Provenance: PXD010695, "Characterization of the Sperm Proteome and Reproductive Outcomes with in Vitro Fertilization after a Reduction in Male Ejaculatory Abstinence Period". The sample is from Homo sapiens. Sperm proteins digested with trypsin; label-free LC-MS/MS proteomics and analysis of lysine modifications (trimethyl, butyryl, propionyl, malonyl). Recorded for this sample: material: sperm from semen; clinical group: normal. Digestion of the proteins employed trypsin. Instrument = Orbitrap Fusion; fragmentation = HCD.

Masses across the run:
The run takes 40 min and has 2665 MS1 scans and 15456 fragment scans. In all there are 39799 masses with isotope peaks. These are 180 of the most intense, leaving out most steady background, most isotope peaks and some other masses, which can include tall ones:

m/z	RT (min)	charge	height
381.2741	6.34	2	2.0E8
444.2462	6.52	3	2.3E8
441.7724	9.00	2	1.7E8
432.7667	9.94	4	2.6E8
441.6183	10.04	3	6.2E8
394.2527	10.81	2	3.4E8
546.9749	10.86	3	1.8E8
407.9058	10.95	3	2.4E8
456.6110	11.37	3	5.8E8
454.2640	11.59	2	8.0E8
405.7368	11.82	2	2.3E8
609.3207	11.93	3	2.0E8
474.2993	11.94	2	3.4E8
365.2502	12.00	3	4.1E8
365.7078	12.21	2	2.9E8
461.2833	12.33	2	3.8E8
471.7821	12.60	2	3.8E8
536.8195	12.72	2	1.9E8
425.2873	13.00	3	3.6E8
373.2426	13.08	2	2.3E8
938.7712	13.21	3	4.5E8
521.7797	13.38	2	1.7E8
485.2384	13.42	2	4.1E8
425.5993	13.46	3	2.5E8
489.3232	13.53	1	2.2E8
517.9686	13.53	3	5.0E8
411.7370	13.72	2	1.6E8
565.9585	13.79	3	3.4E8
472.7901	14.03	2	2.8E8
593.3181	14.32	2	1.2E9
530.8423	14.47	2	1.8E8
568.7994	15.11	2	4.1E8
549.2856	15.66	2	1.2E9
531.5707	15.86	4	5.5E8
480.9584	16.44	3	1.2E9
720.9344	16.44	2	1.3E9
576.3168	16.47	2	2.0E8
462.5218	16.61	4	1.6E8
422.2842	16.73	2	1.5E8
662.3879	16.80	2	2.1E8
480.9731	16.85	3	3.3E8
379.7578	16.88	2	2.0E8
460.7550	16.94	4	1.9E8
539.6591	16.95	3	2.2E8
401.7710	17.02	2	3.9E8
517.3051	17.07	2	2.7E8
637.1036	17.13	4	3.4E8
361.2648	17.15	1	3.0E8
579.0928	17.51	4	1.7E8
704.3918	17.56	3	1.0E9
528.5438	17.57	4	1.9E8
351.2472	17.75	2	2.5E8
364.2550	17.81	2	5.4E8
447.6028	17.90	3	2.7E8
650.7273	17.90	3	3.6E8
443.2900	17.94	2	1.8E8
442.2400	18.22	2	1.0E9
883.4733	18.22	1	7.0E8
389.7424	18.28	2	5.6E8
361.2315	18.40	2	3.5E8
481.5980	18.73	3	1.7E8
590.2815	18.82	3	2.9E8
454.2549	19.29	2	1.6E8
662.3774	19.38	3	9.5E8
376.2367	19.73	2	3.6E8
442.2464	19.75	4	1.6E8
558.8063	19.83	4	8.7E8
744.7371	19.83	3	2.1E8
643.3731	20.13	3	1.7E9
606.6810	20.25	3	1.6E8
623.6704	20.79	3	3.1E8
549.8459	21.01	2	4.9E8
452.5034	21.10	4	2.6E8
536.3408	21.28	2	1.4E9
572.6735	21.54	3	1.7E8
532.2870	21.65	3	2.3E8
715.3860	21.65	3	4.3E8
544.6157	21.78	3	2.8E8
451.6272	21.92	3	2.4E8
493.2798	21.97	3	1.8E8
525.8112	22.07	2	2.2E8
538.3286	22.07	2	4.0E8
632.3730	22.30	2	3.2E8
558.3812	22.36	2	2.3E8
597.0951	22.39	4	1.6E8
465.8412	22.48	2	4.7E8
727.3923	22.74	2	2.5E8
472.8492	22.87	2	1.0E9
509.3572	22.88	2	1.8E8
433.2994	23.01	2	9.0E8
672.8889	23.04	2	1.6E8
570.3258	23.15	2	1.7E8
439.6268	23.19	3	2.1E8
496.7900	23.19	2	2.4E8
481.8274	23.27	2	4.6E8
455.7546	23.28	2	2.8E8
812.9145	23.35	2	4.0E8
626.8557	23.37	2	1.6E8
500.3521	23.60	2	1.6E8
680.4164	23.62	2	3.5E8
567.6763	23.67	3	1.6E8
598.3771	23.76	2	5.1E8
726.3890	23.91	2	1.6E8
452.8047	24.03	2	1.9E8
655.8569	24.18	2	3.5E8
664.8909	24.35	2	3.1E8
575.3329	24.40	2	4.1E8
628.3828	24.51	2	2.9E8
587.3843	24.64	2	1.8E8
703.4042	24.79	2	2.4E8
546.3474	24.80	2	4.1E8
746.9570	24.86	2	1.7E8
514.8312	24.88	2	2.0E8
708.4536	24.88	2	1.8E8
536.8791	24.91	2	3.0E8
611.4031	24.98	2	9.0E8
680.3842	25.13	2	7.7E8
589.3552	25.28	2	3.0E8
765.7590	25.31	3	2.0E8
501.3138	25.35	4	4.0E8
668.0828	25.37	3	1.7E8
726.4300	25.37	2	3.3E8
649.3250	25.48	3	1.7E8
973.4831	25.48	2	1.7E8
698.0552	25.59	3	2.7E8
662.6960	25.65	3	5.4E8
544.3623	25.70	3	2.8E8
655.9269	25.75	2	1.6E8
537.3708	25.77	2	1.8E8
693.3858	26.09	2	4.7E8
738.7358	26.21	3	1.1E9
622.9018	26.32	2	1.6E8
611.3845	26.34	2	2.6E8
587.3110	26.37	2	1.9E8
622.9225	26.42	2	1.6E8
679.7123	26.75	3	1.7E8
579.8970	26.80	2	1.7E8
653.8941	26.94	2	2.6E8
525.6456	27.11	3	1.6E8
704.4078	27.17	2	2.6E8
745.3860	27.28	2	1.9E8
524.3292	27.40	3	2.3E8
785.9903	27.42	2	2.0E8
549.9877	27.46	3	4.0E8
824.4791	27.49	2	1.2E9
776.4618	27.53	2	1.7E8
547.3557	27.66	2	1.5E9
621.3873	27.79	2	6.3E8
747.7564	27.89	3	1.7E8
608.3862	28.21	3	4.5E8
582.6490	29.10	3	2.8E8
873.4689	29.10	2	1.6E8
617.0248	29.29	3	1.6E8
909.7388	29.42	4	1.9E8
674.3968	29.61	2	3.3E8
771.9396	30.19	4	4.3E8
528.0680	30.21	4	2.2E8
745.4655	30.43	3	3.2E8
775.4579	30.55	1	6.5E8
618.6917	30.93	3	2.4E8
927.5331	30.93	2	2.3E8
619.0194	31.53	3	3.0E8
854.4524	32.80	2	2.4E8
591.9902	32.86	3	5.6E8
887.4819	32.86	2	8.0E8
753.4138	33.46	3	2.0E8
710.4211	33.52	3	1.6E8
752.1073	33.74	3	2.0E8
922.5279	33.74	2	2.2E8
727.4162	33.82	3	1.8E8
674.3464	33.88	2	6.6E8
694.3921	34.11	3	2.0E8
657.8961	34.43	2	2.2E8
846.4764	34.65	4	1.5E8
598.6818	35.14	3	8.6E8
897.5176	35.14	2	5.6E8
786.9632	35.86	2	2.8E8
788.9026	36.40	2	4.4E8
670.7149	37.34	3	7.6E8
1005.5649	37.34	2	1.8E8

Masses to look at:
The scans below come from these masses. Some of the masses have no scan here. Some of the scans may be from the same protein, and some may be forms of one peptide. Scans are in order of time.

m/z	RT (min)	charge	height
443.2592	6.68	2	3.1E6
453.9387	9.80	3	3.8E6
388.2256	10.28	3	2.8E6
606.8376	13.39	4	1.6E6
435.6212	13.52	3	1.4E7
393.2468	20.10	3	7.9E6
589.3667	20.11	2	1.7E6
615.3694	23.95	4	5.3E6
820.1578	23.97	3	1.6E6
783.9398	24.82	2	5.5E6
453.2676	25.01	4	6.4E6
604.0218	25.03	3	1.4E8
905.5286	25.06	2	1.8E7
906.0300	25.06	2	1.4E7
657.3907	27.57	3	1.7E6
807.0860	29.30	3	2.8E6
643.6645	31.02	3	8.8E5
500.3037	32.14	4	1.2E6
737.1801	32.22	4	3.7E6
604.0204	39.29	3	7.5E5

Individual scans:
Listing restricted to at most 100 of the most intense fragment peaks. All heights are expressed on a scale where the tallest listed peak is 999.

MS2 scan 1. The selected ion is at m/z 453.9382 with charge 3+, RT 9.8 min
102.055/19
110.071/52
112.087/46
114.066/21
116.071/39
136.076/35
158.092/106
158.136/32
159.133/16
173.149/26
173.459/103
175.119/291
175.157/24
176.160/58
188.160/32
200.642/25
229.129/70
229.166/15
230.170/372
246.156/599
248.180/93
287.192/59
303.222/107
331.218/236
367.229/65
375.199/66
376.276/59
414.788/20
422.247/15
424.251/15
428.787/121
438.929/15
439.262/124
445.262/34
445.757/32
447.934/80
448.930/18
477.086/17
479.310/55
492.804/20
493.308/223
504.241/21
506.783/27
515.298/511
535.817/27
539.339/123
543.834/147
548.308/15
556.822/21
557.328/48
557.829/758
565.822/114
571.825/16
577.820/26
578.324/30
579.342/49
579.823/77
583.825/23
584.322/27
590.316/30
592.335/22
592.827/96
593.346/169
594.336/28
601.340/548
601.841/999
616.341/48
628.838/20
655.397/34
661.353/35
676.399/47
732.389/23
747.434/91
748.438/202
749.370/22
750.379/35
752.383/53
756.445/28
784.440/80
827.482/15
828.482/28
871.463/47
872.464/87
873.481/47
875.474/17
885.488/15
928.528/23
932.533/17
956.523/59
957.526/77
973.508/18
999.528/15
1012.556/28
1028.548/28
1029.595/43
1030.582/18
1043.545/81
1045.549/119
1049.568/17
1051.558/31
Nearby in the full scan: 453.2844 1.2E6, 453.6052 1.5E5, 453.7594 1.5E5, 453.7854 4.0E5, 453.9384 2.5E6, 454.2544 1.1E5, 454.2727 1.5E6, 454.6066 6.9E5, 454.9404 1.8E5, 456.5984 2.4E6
Sequence: [+229.1629]-TPAK[+229.1629]EEAR
Est. probability: 0.99
Source protein: Neurofilament heavy polypeptide (NEFH, P12036)
Peaks accounted for:
557.829  b(6) 2+
246.156  y(2)
515.298  y(7) 2+
230.170  tag ion
175.119  y(1)
331.218  b(1)
493.308  b(5) 2+
593.346  b(7) 2+
428.787  b(4) 2+
303.222  a(1)
158.092  y(1)-NH3
784.440  internal PAK[+229.1629]EE
447.934  precursor-H2O 3+
229.129  y(2)-NH3
375.199  y(3)
112.087  imm(R-NH3)
1029.595  y(7)
655.397  internal PAK[+229.1629]E
1012.556  y(7)-NH3
506.783  y(7)-NH3 2+
504.241  y(4)
102.055  imm(E)
932.533  y(6)
422.247  y(5)-H2O 2+

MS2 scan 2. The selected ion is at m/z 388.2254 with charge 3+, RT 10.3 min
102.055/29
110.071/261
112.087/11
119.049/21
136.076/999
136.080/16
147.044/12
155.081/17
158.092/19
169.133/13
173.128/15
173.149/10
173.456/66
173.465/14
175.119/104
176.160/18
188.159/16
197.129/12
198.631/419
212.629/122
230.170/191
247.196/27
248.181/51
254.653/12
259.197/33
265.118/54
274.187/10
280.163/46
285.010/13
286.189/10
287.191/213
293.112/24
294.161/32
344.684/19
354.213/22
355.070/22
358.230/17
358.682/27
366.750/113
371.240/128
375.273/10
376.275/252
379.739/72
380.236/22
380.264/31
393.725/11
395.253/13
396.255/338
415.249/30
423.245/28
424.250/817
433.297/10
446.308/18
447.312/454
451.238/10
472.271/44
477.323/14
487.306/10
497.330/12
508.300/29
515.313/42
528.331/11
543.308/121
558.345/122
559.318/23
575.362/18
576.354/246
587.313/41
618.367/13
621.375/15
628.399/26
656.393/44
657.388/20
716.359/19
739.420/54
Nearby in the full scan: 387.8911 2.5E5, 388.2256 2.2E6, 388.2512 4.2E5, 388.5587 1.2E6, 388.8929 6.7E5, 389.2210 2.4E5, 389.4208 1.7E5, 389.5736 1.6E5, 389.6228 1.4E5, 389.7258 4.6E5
Sequence: [+229.1629]-QGM[+15.9949]GPAK[+229.1629]
Est. probability: 0.90
Source protein: Dynein axonemal heavy chain 10 (DNAH10, Q8IVF4)
Peaks accounted for:
447.312  y(2)
376.275  y(1)
230.170  tag ion
415.249  b(2)
716.359  b(5)
358.230  b(1)

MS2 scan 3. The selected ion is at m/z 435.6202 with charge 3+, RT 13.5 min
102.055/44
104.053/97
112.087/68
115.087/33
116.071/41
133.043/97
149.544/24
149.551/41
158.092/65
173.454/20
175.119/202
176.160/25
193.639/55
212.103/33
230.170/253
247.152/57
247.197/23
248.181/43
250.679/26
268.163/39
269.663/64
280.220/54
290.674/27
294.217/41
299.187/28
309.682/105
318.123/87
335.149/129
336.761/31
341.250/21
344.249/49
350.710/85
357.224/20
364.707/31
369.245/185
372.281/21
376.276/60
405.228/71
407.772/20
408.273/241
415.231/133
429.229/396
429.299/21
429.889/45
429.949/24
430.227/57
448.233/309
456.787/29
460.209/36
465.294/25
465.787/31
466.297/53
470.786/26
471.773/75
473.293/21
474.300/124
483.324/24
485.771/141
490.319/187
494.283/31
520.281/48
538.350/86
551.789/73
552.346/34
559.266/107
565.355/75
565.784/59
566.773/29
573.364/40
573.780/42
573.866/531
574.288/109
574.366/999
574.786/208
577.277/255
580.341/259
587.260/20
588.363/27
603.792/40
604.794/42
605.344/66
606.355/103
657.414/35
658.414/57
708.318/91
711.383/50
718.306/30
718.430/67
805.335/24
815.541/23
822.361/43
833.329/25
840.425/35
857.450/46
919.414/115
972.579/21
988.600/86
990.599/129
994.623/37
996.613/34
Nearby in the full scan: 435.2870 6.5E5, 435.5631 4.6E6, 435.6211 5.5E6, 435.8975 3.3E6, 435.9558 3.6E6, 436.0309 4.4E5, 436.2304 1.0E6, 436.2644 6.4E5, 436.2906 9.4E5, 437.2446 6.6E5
Sequence: none found
Several fragments fit a peptide of similar m/z: [+229.1629]-RPNMELC[+57.0215]R (3+), giving y(1) 175.119, y(2) 335.149, y(3) 448.233, b(2) 483.324, y(4) 577.277, y(5) 708.318, y(6) 822.361, b(5) 857.450, y(7) 919.414

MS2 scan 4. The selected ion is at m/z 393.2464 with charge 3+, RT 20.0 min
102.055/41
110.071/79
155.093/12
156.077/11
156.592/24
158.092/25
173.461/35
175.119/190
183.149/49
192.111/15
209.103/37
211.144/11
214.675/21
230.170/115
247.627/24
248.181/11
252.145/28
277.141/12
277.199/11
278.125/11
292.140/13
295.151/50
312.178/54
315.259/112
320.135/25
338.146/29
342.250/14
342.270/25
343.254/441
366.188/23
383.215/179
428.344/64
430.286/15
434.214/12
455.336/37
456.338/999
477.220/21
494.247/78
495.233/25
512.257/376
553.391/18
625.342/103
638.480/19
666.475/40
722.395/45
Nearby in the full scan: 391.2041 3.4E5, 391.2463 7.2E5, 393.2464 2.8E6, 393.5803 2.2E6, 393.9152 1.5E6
Sequence: [+229.1629]-IIPIEAHR
Est. probability: 0.99
Source protein: Dynein axonemal heavy chain 10 (DNAH10, Q8IVF4)
Peaks accounted for:
456.338  b(2)
343.254  b(1)
512.257  y(4)
175.119  y(1)
383.215  y(3)
230.170  tag ion
315.259  a(1)
625.342  y(5)
110.071  imm(H)
494.247  y(4)-H2O
428.344  a(2)
312.178  y(2)
295.151  y(2)-NH3
183.149  internal IP-CO
722.395  y(6)
102.055  imm(E)
666.475  b(4)
209.103  internal AH
338.146  internal EAH
158.092  y(1)-NH3
320.135  internal EAH-H2O
495.233  y(4)-NH3
247.627  y(4)-H2O 2+
156.592  y(2) 2+
366.188  y(3)-NH3
638.480  a(4)
553.391  b(3)
192.111  y(3) 2+
211.144  internal IP

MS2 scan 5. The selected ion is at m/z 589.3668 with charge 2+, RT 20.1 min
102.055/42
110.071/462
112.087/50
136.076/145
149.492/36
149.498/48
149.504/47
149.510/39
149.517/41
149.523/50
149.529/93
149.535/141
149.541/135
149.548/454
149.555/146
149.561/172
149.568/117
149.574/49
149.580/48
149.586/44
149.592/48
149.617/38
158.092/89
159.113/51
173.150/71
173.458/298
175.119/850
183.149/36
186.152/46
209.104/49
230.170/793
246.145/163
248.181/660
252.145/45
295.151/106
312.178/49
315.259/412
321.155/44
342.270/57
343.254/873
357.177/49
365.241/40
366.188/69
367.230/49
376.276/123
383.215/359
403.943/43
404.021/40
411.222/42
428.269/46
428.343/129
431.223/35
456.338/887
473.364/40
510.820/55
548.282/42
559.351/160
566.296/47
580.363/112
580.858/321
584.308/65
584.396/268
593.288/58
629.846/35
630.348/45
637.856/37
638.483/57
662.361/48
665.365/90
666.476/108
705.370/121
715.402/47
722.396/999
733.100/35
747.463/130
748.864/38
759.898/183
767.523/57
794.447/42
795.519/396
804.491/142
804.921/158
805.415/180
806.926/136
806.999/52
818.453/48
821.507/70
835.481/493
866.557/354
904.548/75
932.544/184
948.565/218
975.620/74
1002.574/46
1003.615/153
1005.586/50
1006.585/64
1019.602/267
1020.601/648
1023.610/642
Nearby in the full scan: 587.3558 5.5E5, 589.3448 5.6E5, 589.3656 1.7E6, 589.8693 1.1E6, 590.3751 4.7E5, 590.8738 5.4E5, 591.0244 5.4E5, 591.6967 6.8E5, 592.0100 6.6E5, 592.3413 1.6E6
Same neutral mass as scan 4, at another charge and at about the same time. The peaks in common include scan 4's b(1), b(2), b(4), y(1), y(2), y(3) and y(6).
Sequence: [+229.1629]-IIPIEAHR
Est. probability: 0.99
Source protein: Dynein axonemal heavy chain 10 (DNAH10, Q8IVF4)
Peaks accounted for:
722.396  y(6)
456.338  b(2)
343.254  b(1)
175.119  y(1)
230.170  tag ion
835.481  y(7)
110.071  imm(H)
315.259  a(1)
795.519  b(5)
383.215  y(3)
866.557  b(6)
580.858  precursor-NH3 2+
1003.615  b(7)
428.343  a(2)
705.370  y(6)-NH3
580.363  precursor-H2O 2+
666.476  b(4)
295.151  y(2)-NH3
158.092  y(1)-NH3
975.620  a(7)
366.188  y(3)-NH3
638.483  a(4)
767.523  a(5)
112.087  imm(R-NH3)
312.178  y(2)
209.104  internal AH
818.453  y(7)-NH3
102.055  imm(E)
411.222  internal PIEA
548.282  internal PIEAH

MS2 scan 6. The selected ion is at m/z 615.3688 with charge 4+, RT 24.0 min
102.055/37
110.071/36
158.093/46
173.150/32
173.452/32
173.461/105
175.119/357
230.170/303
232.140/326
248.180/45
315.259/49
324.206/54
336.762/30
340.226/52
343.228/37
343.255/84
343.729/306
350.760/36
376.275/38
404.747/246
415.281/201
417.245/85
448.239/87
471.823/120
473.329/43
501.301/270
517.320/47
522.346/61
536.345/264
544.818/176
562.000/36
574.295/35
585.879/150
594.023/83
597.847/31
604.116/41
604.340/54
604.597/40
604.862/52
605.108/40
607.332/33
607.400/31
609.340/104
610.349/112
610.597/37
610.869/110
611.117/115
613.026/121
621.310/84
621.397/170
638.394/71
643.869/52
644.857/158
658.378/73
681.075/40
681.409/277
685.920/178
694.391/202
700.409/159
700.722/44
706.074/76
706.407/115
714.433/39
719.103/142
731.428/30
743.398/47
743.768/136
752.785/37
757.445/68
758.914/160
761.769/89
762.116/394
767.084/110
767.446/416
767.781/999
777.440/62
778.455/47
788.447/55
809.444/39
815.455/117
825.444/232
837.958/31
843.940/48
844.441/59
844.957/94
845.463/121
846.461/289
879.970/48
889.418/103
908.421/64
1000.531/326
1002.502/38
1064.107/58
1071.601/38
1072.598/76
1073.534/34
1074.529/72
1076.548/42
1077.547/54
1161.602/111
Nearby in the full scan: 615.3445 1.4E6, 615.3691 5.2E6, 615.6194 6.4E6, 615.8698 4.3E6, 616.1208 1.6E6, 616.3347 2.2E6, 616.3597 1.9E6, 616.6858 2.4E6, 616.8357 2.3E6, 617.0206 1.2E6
Sequence: [+229.1629]-LK[+229.1629]ELEVAEGGK[+229.1629]AELER
Est. probability: 0.99
Source protein: Hsp90 co-chaperone Cdc37 (CDC37, Q16543)
Peaks accounted for:
762.116  b(15) 3+
175.119  y(1)
230.170  tag ion
681.409  b(13) 3+
536.345  b(5) 2+
694.391  y(11) 2+
415.281  b(3) 2+
685.920  b(8) 2+
544.818  y(8) 2+
621.397  b(7) 2+
758.914  y(12) 2+
644.857  y(10) 2+
585.879  b(6) 2+
719.103  b(14) 3+
471.823  b(4) 2+
815.455  y(13) 2+
611.117  precursor-NH3 4+
706.407  y(15) 3+ 13C
610.869  precursor-H2O 4+
609.340  y(9) 2+
417.245  y(3)
343.255  b(1)
706.074  y(15) 3+
638.394  b(12) 3+
315.259  a(1)
879.970  y(14) 2+
158.093  y(1)-NH3
714.433  b(9) 2+
1071.601  y(8)-NH3
102.055  imm(E)
350.760  b(2) 2+

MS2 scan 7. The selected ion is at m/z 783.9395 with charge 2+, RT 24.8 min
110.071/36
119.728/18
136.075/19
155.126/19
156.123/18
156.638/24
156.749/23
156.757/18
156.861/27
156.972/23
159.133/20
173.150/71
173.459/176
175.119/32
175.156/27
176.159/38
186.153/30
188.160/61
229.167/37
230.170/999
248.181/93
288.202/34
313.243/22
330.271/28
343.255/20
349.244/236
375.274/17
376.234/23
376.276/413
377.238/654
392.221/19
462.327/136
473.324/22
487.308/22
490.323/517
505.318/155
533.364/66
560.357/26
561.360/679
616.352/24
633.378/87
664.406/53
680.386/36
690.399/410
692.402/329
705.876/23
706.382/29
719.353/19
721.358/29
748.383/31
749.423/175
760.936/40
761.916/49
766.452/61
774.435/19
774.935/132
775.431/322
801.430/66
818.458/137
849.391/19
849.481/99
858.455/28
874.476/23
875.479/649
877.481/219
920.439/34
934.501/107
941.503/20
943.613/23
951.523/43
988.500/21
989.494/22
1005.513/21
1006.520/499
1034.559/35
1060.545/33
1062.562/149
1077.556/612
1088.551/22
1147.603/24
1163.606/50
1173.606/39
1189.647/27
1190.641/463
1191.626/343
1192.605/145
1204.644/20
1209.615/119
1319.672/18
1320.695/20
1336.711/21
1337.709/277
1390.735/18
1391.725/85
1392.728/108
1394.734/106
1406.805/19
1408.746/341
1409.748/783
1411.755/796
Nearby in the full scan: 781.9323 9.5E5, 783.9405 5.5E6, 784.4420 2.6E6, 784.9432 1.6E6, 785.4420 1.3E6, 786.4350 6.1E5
Sequence: [+229.1629]-FLAMGQGQEK[+229.1629]
Est. probability: 0.99
Source protein: Dynein axonemal heavy chain 10 (DNAH10, Q8IVF4)
Peaks accounted for:
230.170  tag ion
561.360  b(3)
377.238  b(1)
875.479  y(6)
1077.556  y(8)
490.323  b(2)
1006.520  y(7)
1190.641  y(9)
376.276  y(1)
690.399  y(4)
692.402  b(4)
775.431  precursor-NH3 2+
349.244  a(1)
877.481  b(6)
749.423  b(5)
505.318  y(2)
1062.562  b(8)
818.458  y(5)
462.327  a(2)
774.935  precursor-H2O 2+
934.501  b(7)
849.481  a(6)
633.378  y(3)
801.430  y(5)-NH3
533.364  a(3)
664.406  a(4)
1034.559  a(8)
858.455  y(6)-NH3
616.352  y(3)-NH3
487.308  y(2)-H2O
989.494  y(7)-NH3
988.500  y(7)-H2O

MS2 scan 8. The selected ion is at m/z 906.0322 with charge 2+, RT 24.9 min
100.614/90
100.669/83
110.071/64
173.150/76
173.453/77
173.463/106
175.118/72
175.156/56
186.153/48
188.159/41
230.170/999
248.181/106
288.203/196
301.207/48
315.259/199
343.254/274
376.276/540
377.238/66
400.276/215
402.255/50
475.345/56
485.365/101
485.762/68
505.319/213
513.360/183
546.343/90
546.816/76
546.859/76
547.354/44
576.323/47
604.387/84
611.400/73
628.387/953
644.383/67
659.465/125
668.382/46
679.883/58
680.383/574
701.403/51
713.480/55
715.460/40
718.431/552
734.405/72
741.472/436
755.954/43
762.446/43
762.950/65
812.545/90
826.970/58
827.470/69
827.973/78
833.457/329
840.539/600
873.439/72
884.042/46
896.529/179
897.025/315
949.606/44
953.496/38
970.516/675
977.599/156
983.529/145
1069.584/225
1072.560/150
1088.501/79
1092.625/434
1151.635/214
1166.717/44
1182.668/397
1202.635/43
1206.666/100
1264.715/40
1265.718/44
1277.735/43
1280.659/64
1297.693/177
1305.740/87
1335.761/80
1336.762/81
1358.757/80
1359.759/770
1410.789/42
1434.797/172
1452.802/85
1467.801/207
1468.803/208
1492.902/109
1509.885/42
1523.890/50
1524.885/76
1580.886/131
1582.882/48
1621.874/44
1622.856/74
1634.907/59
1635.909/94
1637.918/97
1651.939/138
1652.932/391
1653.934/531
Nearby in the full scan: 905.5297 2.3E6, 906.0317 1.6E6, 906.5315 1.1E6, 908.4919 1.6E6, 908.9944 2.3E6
Sequence: [+229.1629]-IGIDLVHDNVEK[+229.1629] at M+1
Est. probability: 0.99
Source protein: Tektin-5 (TEKT5, Q96M29)
Peaks accounted for:
230.170  tag ion
628.387  b(4)
970.516  y(6)
840.539  b(6)
718.431  y(4)
376.276  y(1)
741.472  b(5)
1092.625  b(8)
1182.668  y(8)
833.457  y(5)
897.025  precursor-H2O 2+ 13C
343.254  b(1)
1069.584  y(7)
400.276  b(2)
505.319  y(2)
1468.803  y(11) 13C
1467.801  y(11)
315.259  a(1)
513.360  b(3)
896.529  precursor-H2O 2+
1297.693  y(9)
977.599  b(7)
485.365  a(3)
1206.666  b(9)
812.545  a(6)
1305.740  b(10)
604.387  y(3)
546.816  b(8) 2+
734.405  y(11) 2+
485.762  y(6) 2+
1280.659  y(9)-NH3
110.071  imm(H)
713.480  a(5)
701.403  y(4)-NH3
949.606  a(7)
1277.735  a(10)
1410.789  y(10)
953.496  y(6)-NH3

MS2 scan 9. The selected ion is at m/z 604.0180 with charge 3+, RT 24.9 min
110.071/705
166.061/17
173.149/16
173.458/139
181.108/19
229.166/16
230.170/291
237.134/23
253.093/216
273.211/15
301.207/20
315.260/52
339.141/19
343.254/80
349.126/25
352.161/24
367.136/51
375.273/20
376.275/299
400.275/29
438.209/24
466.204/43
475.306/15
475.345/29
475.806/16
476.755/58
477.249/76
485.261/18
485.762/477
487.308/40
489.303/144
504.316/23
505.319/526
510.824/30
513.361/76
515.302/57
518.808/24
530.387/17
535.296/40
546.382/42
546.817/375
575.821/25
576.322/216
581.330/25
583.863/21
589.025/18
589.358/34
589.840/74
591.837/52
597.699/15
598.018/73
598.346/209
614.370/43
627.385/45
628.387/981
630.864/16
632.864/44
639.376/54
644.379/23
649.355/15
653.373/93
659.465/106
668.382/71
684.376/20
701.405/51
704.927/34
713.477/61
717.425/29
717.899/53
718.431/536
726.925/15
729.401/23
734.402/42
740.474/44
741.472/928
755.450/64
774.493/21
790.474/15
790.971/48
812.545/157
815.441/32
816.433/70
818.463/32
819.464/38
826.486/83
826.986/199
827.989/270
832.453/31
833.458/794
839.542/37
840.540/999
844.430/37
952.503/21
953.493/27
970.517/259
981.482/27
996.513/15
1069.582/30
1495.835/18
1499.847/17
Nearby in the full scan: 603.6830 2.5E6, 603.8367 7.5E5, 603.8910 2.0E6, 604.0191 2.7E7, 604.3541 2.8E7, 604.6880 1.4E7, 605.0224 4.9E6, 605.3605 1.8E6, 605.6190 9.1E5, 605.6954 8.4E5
Sequence: [+229.1629]-IGIDLVHDNVEK[+229.1629]
Est. probability: 0.90
Source protein: Tektin-5 (TEKT5, Q96M29)
Peaks accounted for:
840.540  b(6)
628.387  b(4)
741.472  b(5)
833.458  y(5)
110.071  imm(H)
718.431  y(4)
505.319  y(2)
485.762  y(6) 2+
546.817  b(8) 2+
376.275  y(1)
230.170  tag ion
970.517  y(6)
253.093  internal HD
598.346  precursor-NH3 3+
812.545  a(6)
489.303  b(7) 2+
653.373  b(10) 2+
343.254  b(1)
513.361  b(3)
477.249  y(6)-NH3 2+
598.018  precursor-H2O 3+
816.433  y(5)-NH3
713.477  a(5)
476.755  y(6)-H2O 2+
717.899  b(11) 2+
591.837  y(8) 2+
315.260  a(1)
701.405  y(4)-NH3
367.136  internal HDN
466.204  internal VHDN
734.402  y(11) 2+
535.296  y(7) 2+
487.308  y(2)-H2O
815.441  y(5)-H2O
1069.582  y(7)
400.275  b(2)
953.493  y(6)-NH3
352.161  internal VHD
237.134  internal VH
952.503  y(6)-H2O
649.355  y(9) 2+

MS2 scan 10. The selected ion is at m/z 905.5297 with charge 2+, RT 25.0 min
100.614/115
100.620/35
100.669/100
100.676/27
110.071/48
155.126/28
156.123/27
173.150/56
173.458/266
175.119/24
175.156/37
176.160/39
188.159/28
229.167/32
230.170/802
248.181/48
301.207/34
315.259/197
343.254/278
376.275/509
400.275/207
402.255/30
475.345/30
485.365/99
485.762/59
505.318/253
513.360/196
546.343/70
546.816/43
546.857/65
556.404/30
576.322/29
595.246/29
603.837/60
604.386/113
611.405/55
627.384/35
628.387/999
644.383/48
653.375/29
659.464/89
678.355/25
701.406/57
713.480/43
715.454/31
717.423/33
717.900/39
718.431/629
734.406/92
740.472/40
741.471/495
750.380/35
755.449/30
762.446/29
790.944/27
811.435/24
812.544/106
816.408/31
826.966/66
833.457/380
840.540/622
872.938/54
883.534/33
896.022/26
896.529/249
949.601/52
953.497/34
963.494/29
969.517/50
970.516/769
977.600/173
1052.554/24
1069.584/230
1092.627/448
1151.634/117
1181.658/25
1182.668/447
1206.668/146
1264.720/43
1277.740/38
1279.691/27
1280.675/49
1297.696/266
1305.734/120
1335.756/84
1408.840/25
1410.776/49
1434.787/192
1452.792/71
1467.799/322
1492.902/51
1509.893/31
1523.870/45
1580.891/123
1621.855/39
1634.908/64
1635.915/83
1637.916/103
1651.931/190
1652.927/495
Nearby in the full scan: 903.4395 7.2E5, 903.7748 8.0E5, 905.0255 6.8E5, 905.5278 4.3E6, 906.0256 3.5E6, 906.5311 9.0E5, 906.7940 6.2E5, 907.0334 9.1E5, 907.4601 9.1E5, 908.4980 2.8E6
The same neutral mass as scan 9, in a different charge state and at about the same time. The peaks in common include that scan's y(1), y(2), y(4), y(5), y(6), y(6) 2+, y(7) and y(11) 2+.
Sequence: [+229.1629]-IGIDLVHDNVEK[+229.1629]
Est. probability: 0.99
Source protein: Tektin-5 (TEKT5, Q96M29)
Peaks accounted for:
628.387  b(4)
230.170  tag ion
970.516  y(6)
718.431  y(4)
840.540  b(6)
376.275  y(1)
741.471  b(5)
1092.627  b(8)
1182.668  y(8)
833.457  y(5)
1467.799  y(11)
343.254  b(1)
1297.696  y(9)
505.318  y(2)
896.529  precursor-H2O 2+
1069.584  y(7)
400.275  b(2)
315.259  a(1)
513.360  b(3)
1434.787  b(11)
977.600  b(7)
1206.668  b(9)
1305.734  b(10)
604.386  y(3)
812.544  a(6)
485.365  a(3)
734.406  y(11) 2+
603.837  b(9) 2+
485.762  y(6) 2+
701.406  y(4)-NH3
949.601  a(7)
1280.675  y(9)-NH3
1410.776  y(10)
110.071  imm(H)
713.480  a(5)
546.816  b(8) 2+
717.900  b(11) 2+
1277.740  a(10)
953.497  y(6)-NH3
653.375  b(10) 2+
1279.691  y(9)-H2O
1052.554  y(7)-NH3

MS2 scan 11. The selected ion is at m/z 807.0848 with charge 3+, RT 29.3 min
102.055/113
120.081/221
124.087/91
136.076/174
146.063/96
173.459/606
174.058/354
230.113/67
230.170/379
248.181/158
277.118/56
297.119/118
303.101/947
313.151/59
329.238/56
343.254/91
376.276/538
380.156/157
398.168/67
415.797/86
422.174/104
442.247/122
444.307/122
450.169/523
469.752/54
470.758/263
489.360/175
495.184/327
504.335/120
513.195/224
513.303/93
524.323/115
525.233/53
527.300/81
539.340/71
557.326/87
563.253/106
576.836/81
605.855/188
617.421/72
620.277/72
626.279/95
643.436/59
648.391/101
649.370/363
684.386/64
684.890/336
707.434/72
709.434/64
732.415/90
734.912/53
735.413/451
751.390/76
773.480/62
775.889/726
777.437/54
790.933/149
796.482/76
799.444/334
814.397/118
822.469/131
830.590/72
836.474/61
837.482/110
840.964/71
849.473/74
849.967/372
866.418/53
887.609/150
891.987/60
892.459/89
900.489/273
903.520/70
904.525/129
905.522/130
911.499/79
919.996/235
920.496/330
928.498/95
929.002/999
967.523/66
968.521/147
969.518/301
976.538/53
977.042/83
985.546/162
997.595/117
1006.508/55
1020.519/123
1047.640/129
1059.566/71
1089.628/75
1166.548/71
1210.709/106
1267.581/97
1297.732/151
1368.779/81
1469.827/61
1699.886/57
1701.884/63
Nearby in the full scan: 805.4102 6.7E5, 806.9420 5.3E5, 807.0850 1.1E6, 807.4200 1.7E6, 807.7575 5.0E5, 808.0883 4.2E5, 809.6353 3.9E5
Sequence: [+42.0106]-MEFLGTTQTASYC[+57.0215]GPK[+229.1629]K[+229.1629]
Est. probability: 0.99
Source protein: Tektin-5 (TEKT5, Q96M29)
Peaks accounted for:
929.002  y(13) 2+
303.101  b(2)
376.276  y(1)
450.169  b(3)
735.413  y(9) 2+
230.170  tag ion
849.967  y(11) 2+
649.370  y(7) 2+
174.058  b(1)
684.890  y(8) 2+
799.444  y(10) 2+
920.496  y(13)-NH3 2+
900.489  y(12) 2+
919.996  y(13)-H2O 2+
120.081  imm(F)
605.855  y(6) 2+
136.076  imm(Y)
985.546  y(14) 2+
1297.732  y(7)
887.609  y(4)
790.933  y(10)-NH3 2+
1047.640  y(5)
444.307  y(4) 2+
524.323  y(5) 2+
102.055  imm(E)
563.253  b(4)
1210.709  y(6)
422.174  a(3)
146.063  a(1)
415.797  y(3) 2+
977.042  y(14)-H2O 2+ 13C
1368.779  y(8)
830.590  y(3)
620.277  b(5)
840.964  y(11)-H2O 2+
230.113  internal TQ
1469.827  y(9)
277.118  internal EF
976.538  y(14)-H2O 2+
Likely interfering peptide: [+229.1629]-FTAVEDQYYC[+57.0215]VDC[+57.0215]YK[+229.1629] (3+), giving y(2) 539.340, b(4) 648.391, b(5) 777.437, y(4) 814.397, b(6) 892.459, b(7) 1020.519

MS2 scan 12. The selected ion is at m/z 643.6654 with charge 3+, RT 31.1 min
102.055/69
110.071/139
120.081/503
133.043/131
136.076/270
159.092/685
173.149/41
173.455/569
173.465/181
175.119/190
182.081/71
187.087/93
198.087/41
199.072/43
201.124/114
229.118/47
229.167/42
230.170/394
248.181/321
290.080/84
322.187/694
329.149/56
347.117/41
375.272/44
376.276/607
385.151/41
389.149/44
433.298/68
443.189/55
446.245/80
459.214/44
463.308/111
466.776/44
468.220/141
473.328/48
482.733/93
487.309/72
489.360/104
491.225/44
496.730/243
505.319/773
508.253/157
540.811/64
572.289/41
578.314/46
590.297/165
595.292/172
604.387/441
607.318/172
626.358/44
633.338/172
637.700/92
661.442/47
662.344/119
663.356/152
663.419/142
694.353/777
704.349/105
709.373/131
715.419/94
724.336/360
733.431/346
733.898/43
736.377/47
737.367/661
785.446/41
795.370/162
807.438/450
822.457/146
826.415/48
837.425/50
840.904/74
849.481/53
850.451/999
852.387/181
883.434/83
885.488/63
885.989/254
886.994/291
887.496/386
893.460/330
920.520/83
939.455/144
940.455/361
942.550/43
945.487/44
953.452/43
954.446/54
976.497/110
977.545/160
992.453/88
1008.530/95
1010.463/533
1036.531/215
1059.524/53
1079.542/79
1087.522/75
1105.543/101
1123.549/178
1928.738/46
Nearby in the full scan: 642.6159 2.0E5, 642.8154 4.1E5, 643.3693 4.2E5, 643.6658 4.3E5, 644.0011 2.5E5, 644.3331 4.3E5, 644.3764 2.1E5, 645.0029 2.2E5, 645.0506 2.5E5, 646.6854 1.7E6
Sequence: [+229.1629]-TN[+0.9840]GSFLWC[+57.0215]EVEK[+229.1629]
Est. probability: 0.98
Source protein: Activating signal cointegrator 1 complex subunit 3 (ASCC3, Q8N3C0)
Peaks accounted for:
850.451  b(6)
505.319  y(2)
159.092  imm(W)
737.367  b(5)
376.276  y(1)
120.081  imm(F)
604.387  y(3)
230.170  tag ion
733.431  y(4)
893.460  y(5)
1036.531  b(7)
590.297  b(4)
822.457  a(6)
133.043  imm(C(cam))
709.373  a(5)
1008.530  a(7)
715.419  y(4)-H2O
446.245  b(2)
1079.542  y(6)
487.309  y(2)-H2O
102.055  imm(E)
389.149  internal C[+57.0215]EV
572.289  b(4)-H2O

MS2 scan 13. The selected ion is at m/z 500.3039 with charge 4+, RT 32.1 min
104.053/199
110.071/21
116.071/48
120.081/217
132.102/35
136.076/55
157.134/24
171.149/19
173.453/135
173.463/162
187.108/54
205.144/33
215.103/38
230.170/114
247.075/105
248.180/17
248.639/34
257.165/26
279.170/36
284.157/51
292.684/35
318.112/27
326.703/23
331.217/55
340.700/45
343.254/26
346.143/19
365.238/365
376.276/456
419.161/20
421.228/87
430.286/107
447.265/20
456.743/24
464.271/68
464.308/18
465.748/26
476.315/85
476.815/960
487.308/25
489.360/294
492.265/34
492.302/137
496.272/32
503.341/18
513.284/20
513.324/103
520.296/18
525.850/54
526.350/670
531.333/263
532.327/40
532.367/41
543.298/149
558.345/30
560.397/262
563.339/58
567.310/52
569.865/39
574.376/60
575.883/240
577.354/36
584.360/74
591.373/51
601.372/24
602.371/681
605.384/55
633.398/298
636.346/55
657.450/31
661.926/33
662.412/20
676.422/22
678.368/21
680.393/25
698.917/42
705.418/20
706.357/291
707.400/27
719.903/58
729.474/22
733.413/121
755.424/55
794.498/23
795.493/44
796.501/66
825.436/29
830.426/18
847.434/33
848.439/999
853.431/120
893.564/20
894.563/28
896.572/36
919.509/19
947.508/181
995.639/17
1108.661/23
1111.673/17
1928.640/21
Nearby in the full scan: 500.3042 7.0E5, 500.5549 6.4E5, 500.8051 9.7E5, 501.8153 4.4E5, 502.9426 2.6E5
Sequence: unknown

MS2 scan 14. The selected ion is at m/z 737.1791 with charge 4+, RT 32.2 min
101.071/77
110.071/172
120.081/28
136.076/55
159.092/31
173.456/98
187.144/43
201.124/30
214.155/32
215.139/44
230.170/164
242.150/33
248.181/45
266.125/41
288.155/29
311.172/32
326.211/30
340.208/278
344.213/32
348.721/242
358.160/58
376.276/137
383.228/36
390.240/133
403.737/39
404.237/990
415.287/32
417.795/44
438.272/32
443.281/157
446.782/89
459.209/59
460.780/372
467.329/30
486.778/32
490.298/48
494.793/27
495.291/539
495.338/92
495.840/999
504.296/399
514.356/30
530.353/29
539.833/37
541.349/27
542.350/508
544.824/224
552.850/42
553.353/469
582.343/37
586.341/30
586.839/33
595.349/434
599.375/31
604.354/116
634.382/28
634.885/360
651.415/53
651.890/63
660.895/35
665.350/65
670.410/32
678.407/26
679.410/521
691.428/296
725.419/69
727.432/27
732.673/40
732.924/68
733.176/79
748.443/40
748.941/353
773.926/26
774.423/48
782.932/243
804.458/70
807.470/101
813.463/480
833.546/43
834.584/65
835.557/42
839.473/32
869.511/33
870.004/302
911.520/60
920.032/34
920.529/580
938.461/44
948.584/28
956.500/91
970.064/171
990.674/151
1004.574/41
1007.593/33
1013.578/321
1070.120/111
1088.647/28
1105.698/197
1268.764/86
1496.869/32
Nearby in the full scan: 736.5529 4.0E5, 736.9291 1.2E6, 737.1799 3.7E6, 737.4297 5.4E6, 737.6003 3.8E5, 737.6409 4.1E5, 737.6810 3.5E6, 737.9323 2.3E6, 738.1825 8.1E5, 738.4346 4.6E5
Sequence: [+229.1629]-NVVHQLSVTLEDLYN[+0.9840]GVTK[+229.1629]K[+229.1629]
Est. probability: 0.99
Source protein: DnaJ homolog subfamily A member 4 (DNAJA4, Q8WW22)
Peaks accounted for:
495.840  y(5) 2+
404.237  b(5) 2+
920.529  y(12) 2+
495.291  b(7)-H2O 2+
679.410  b(4)
542.350  b(3)
813.463  y(10) 2+
553.353  y(6) 2+
595.349  b(9)-H2O 2+
504.296  b(7) 2+
460.780  b(6) 2+
634.885  y(7) 2+
748.941  y(9) 2+
1013.578  y(14) 2+
870.004  y(11) 2+
691.428  y(8) 2+
340.208  b(4) 2+
782.932  b(12) 2+
544.824  b(8)-H2O 2+
1105.698  y(6)
110.071  imm(H)
970.064  y(13) 2+
230.170  tag ion
443.281  b(2)
990.674  y(5)
376.276  y(1)
604.354  b(9) 2+
1070.120  y(15) 2+
807.470  b(5)
1268.764  y(7)
733.176  precursor-NH3 4+ 13C
101.071  imm(Q)
804.458  y(10)-H2O 2+
725.419  b(11) 2+
732.924  precursor-NH3 4+
834.584  y(3)
651.890  b(10)-H2O 2+
911.520  y(12)-H2O 2+
459.209  internal TLED
358.160  internal LED
136.076  imm(Y)
651.415  a(4)
774.423  b(12)-NH3 2+
417.795  y(3) 2+
215.139  internal TL
187.144  internal TL-CO
266.125  internal HQ
1004.574  y(14)-H2O 2+
732.673  precursor-H2O 4+
660.895  b(10) 2+
1007.593  b(7)
242.150  internal QL
214.155  internal QL-CO
344.213  b(1)
415.287  a(2)
839.473  b(13) 2+
1496.869  y(9)
201.124  internal LS
514.356  a(3)
467.329  y(4) 2+
288.155  internal SVT
1088.647  b(8)-H2O
773.926  b(12)-H2O 2+

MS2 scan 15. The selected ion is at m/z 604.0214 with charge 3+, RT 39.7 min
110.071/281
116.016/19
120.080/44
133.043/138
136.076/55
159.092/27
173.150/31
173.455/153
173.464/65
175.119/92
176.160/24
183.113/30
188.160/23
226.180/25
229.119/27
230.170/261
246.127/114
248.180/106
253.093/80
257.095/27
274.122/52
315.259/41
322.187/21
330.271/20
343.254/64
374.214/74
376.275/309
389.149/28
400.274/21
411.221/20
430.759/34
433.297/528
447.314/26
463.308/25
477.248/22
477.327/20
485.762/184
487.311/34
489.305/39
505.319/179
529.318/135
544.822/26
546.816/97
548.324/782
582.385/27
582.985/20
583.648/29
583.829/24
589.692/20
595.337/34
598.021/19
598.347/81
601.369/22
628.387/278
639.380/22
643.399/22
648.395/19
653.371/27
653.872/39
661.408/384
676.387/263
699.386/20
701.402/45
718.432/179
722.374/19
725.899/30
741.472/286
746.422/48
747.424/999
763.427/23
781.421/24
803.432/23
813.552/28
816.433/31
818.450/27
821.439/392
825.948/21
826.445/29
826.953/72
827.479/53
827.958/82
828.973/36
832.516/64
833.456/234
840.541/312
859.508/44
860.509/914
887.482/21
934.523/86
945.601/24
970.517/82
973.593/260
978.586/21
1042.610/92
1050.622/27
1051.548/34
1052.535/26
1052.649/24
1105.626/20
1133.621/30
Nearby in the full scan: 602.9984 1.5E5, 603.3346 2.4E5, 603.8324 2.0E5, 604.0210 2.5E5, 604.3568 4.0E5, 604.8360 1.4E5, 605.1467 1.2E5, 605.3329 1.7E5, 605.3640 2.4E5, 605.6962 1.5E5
The same neutral mass as scan 10, in a different charge state, but 15 min later. The peaks in common include scan 10's b(8) 2+, b(10) 2+, y(1), y(2), y(4), y(5), y(6) and y(6) 2+.
Sequence: [+229.1629]-IGIDLVHDNVEK[+229.1629]
Est. probability: 0.99
Source protein: Tektin-5 (TEKT5, Q96M29)
Peaks accounted for:
840.541  b(6)
376.275  y(1)
741.472  b(5)
110.071  imm(H)
628.387  b(4)
230.170  tag ion
833.456  y(5)
485.762  y(6) 2+
505.319  y(2)
718.432  y(4)
546.816  b(8) 2+
970.517  y(6)
598.347  precursor-NH3 3+
343.254  b(1)
701.402  y(4)-NH3
315.259  a(1)
653.872  b(10) 2+ 13C
489.305  b(7) 2+
487.311  y(2)-H2O
816.433  y(5)-NH3
653.371  b(10) 2+
477.248  y(6)-NH3 2+
400.274  b(2)
598.021  precursor-H2O 3+

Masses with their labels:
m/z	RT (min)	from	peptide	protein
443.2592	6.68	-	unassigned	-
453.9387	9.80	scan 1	[+229.1629]-TPAK[+229.1629]EEAR	NEFH
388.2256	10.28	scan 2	[+229.1629]-QGM[+15.9949]GPAK[+229.1629]	DNAH10
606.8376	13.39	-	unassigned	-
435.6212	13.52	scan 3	unassigned	-
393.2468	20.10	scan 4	[+229.1629]-IIPIEAHR	DNAH10
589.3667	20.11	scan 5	[+229.1629]-IIPIEAHR	DNAH10
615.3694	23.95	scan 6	[+229.1629]-LK[+229.1629]ELEVAEGGK[+229.1629]AELER	CDC37
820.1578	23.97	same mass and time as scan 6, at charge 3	[+229.1629]-LK[+229.1629]ELEVAEGGK[+229.1629]AELER	CDC37
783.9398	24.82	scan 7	[+229.1629]-FLAMGQGQEK[+229.1629]	DNAH10
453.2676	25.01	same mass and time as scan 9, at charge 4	[+229.1629]-IGIDLVHDNVEK[+229.1629]	TEKT5
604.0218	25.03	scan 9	[+229.1629]-IGIDLVHDNVEK[+229.1629]	TEKT5
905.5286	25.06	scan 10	[+229.1629]-IGIDLVHDNVEK[+229.1629]	TEKT5
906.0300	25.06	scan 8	[+229.1629]-IGIDLVHDNVEK[+229.1629] at M+1	TEKT5
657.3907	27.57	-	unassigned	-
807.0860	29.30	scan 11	[+42.0106]-MEFLGTTQTASYC[+57.0215]GPK[+229.1629]K[+229.1629]	TEKT5
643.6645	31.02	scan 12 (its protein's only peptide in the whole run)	[+229.1629]-TN[+0.9840]GSFLWC[+57.0215]EVEK[+229.1629]	ASCC3 (rests on one peptide)
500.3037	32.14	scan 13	unassigned	-
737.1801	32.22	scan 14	[+229.1629]-NVVHQLSVTLEDLYN[+0.9840]GVTK[+229.1629]K[+229.1629]	DNAJA4
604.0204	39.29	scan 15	[+229.1629]-IGIDLVHDNVEK[+229.1629]	TEKT5

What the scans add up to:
- Scans 2, 4, 5 and 7: 3 peptides of Dynein axonemal heavy chain 10 (DNAH10, Q8IVF4). These scans cover residues 2906-2912, 3908-3917 and 4412-4419 of its 4471 residues.
- Scans 8, 9, 10, 11 and 15: 2 peptides of Tektin-5 (TEKT5, Q96M29). These scans cover residues 1-17 and 201-212 of its 485 residues.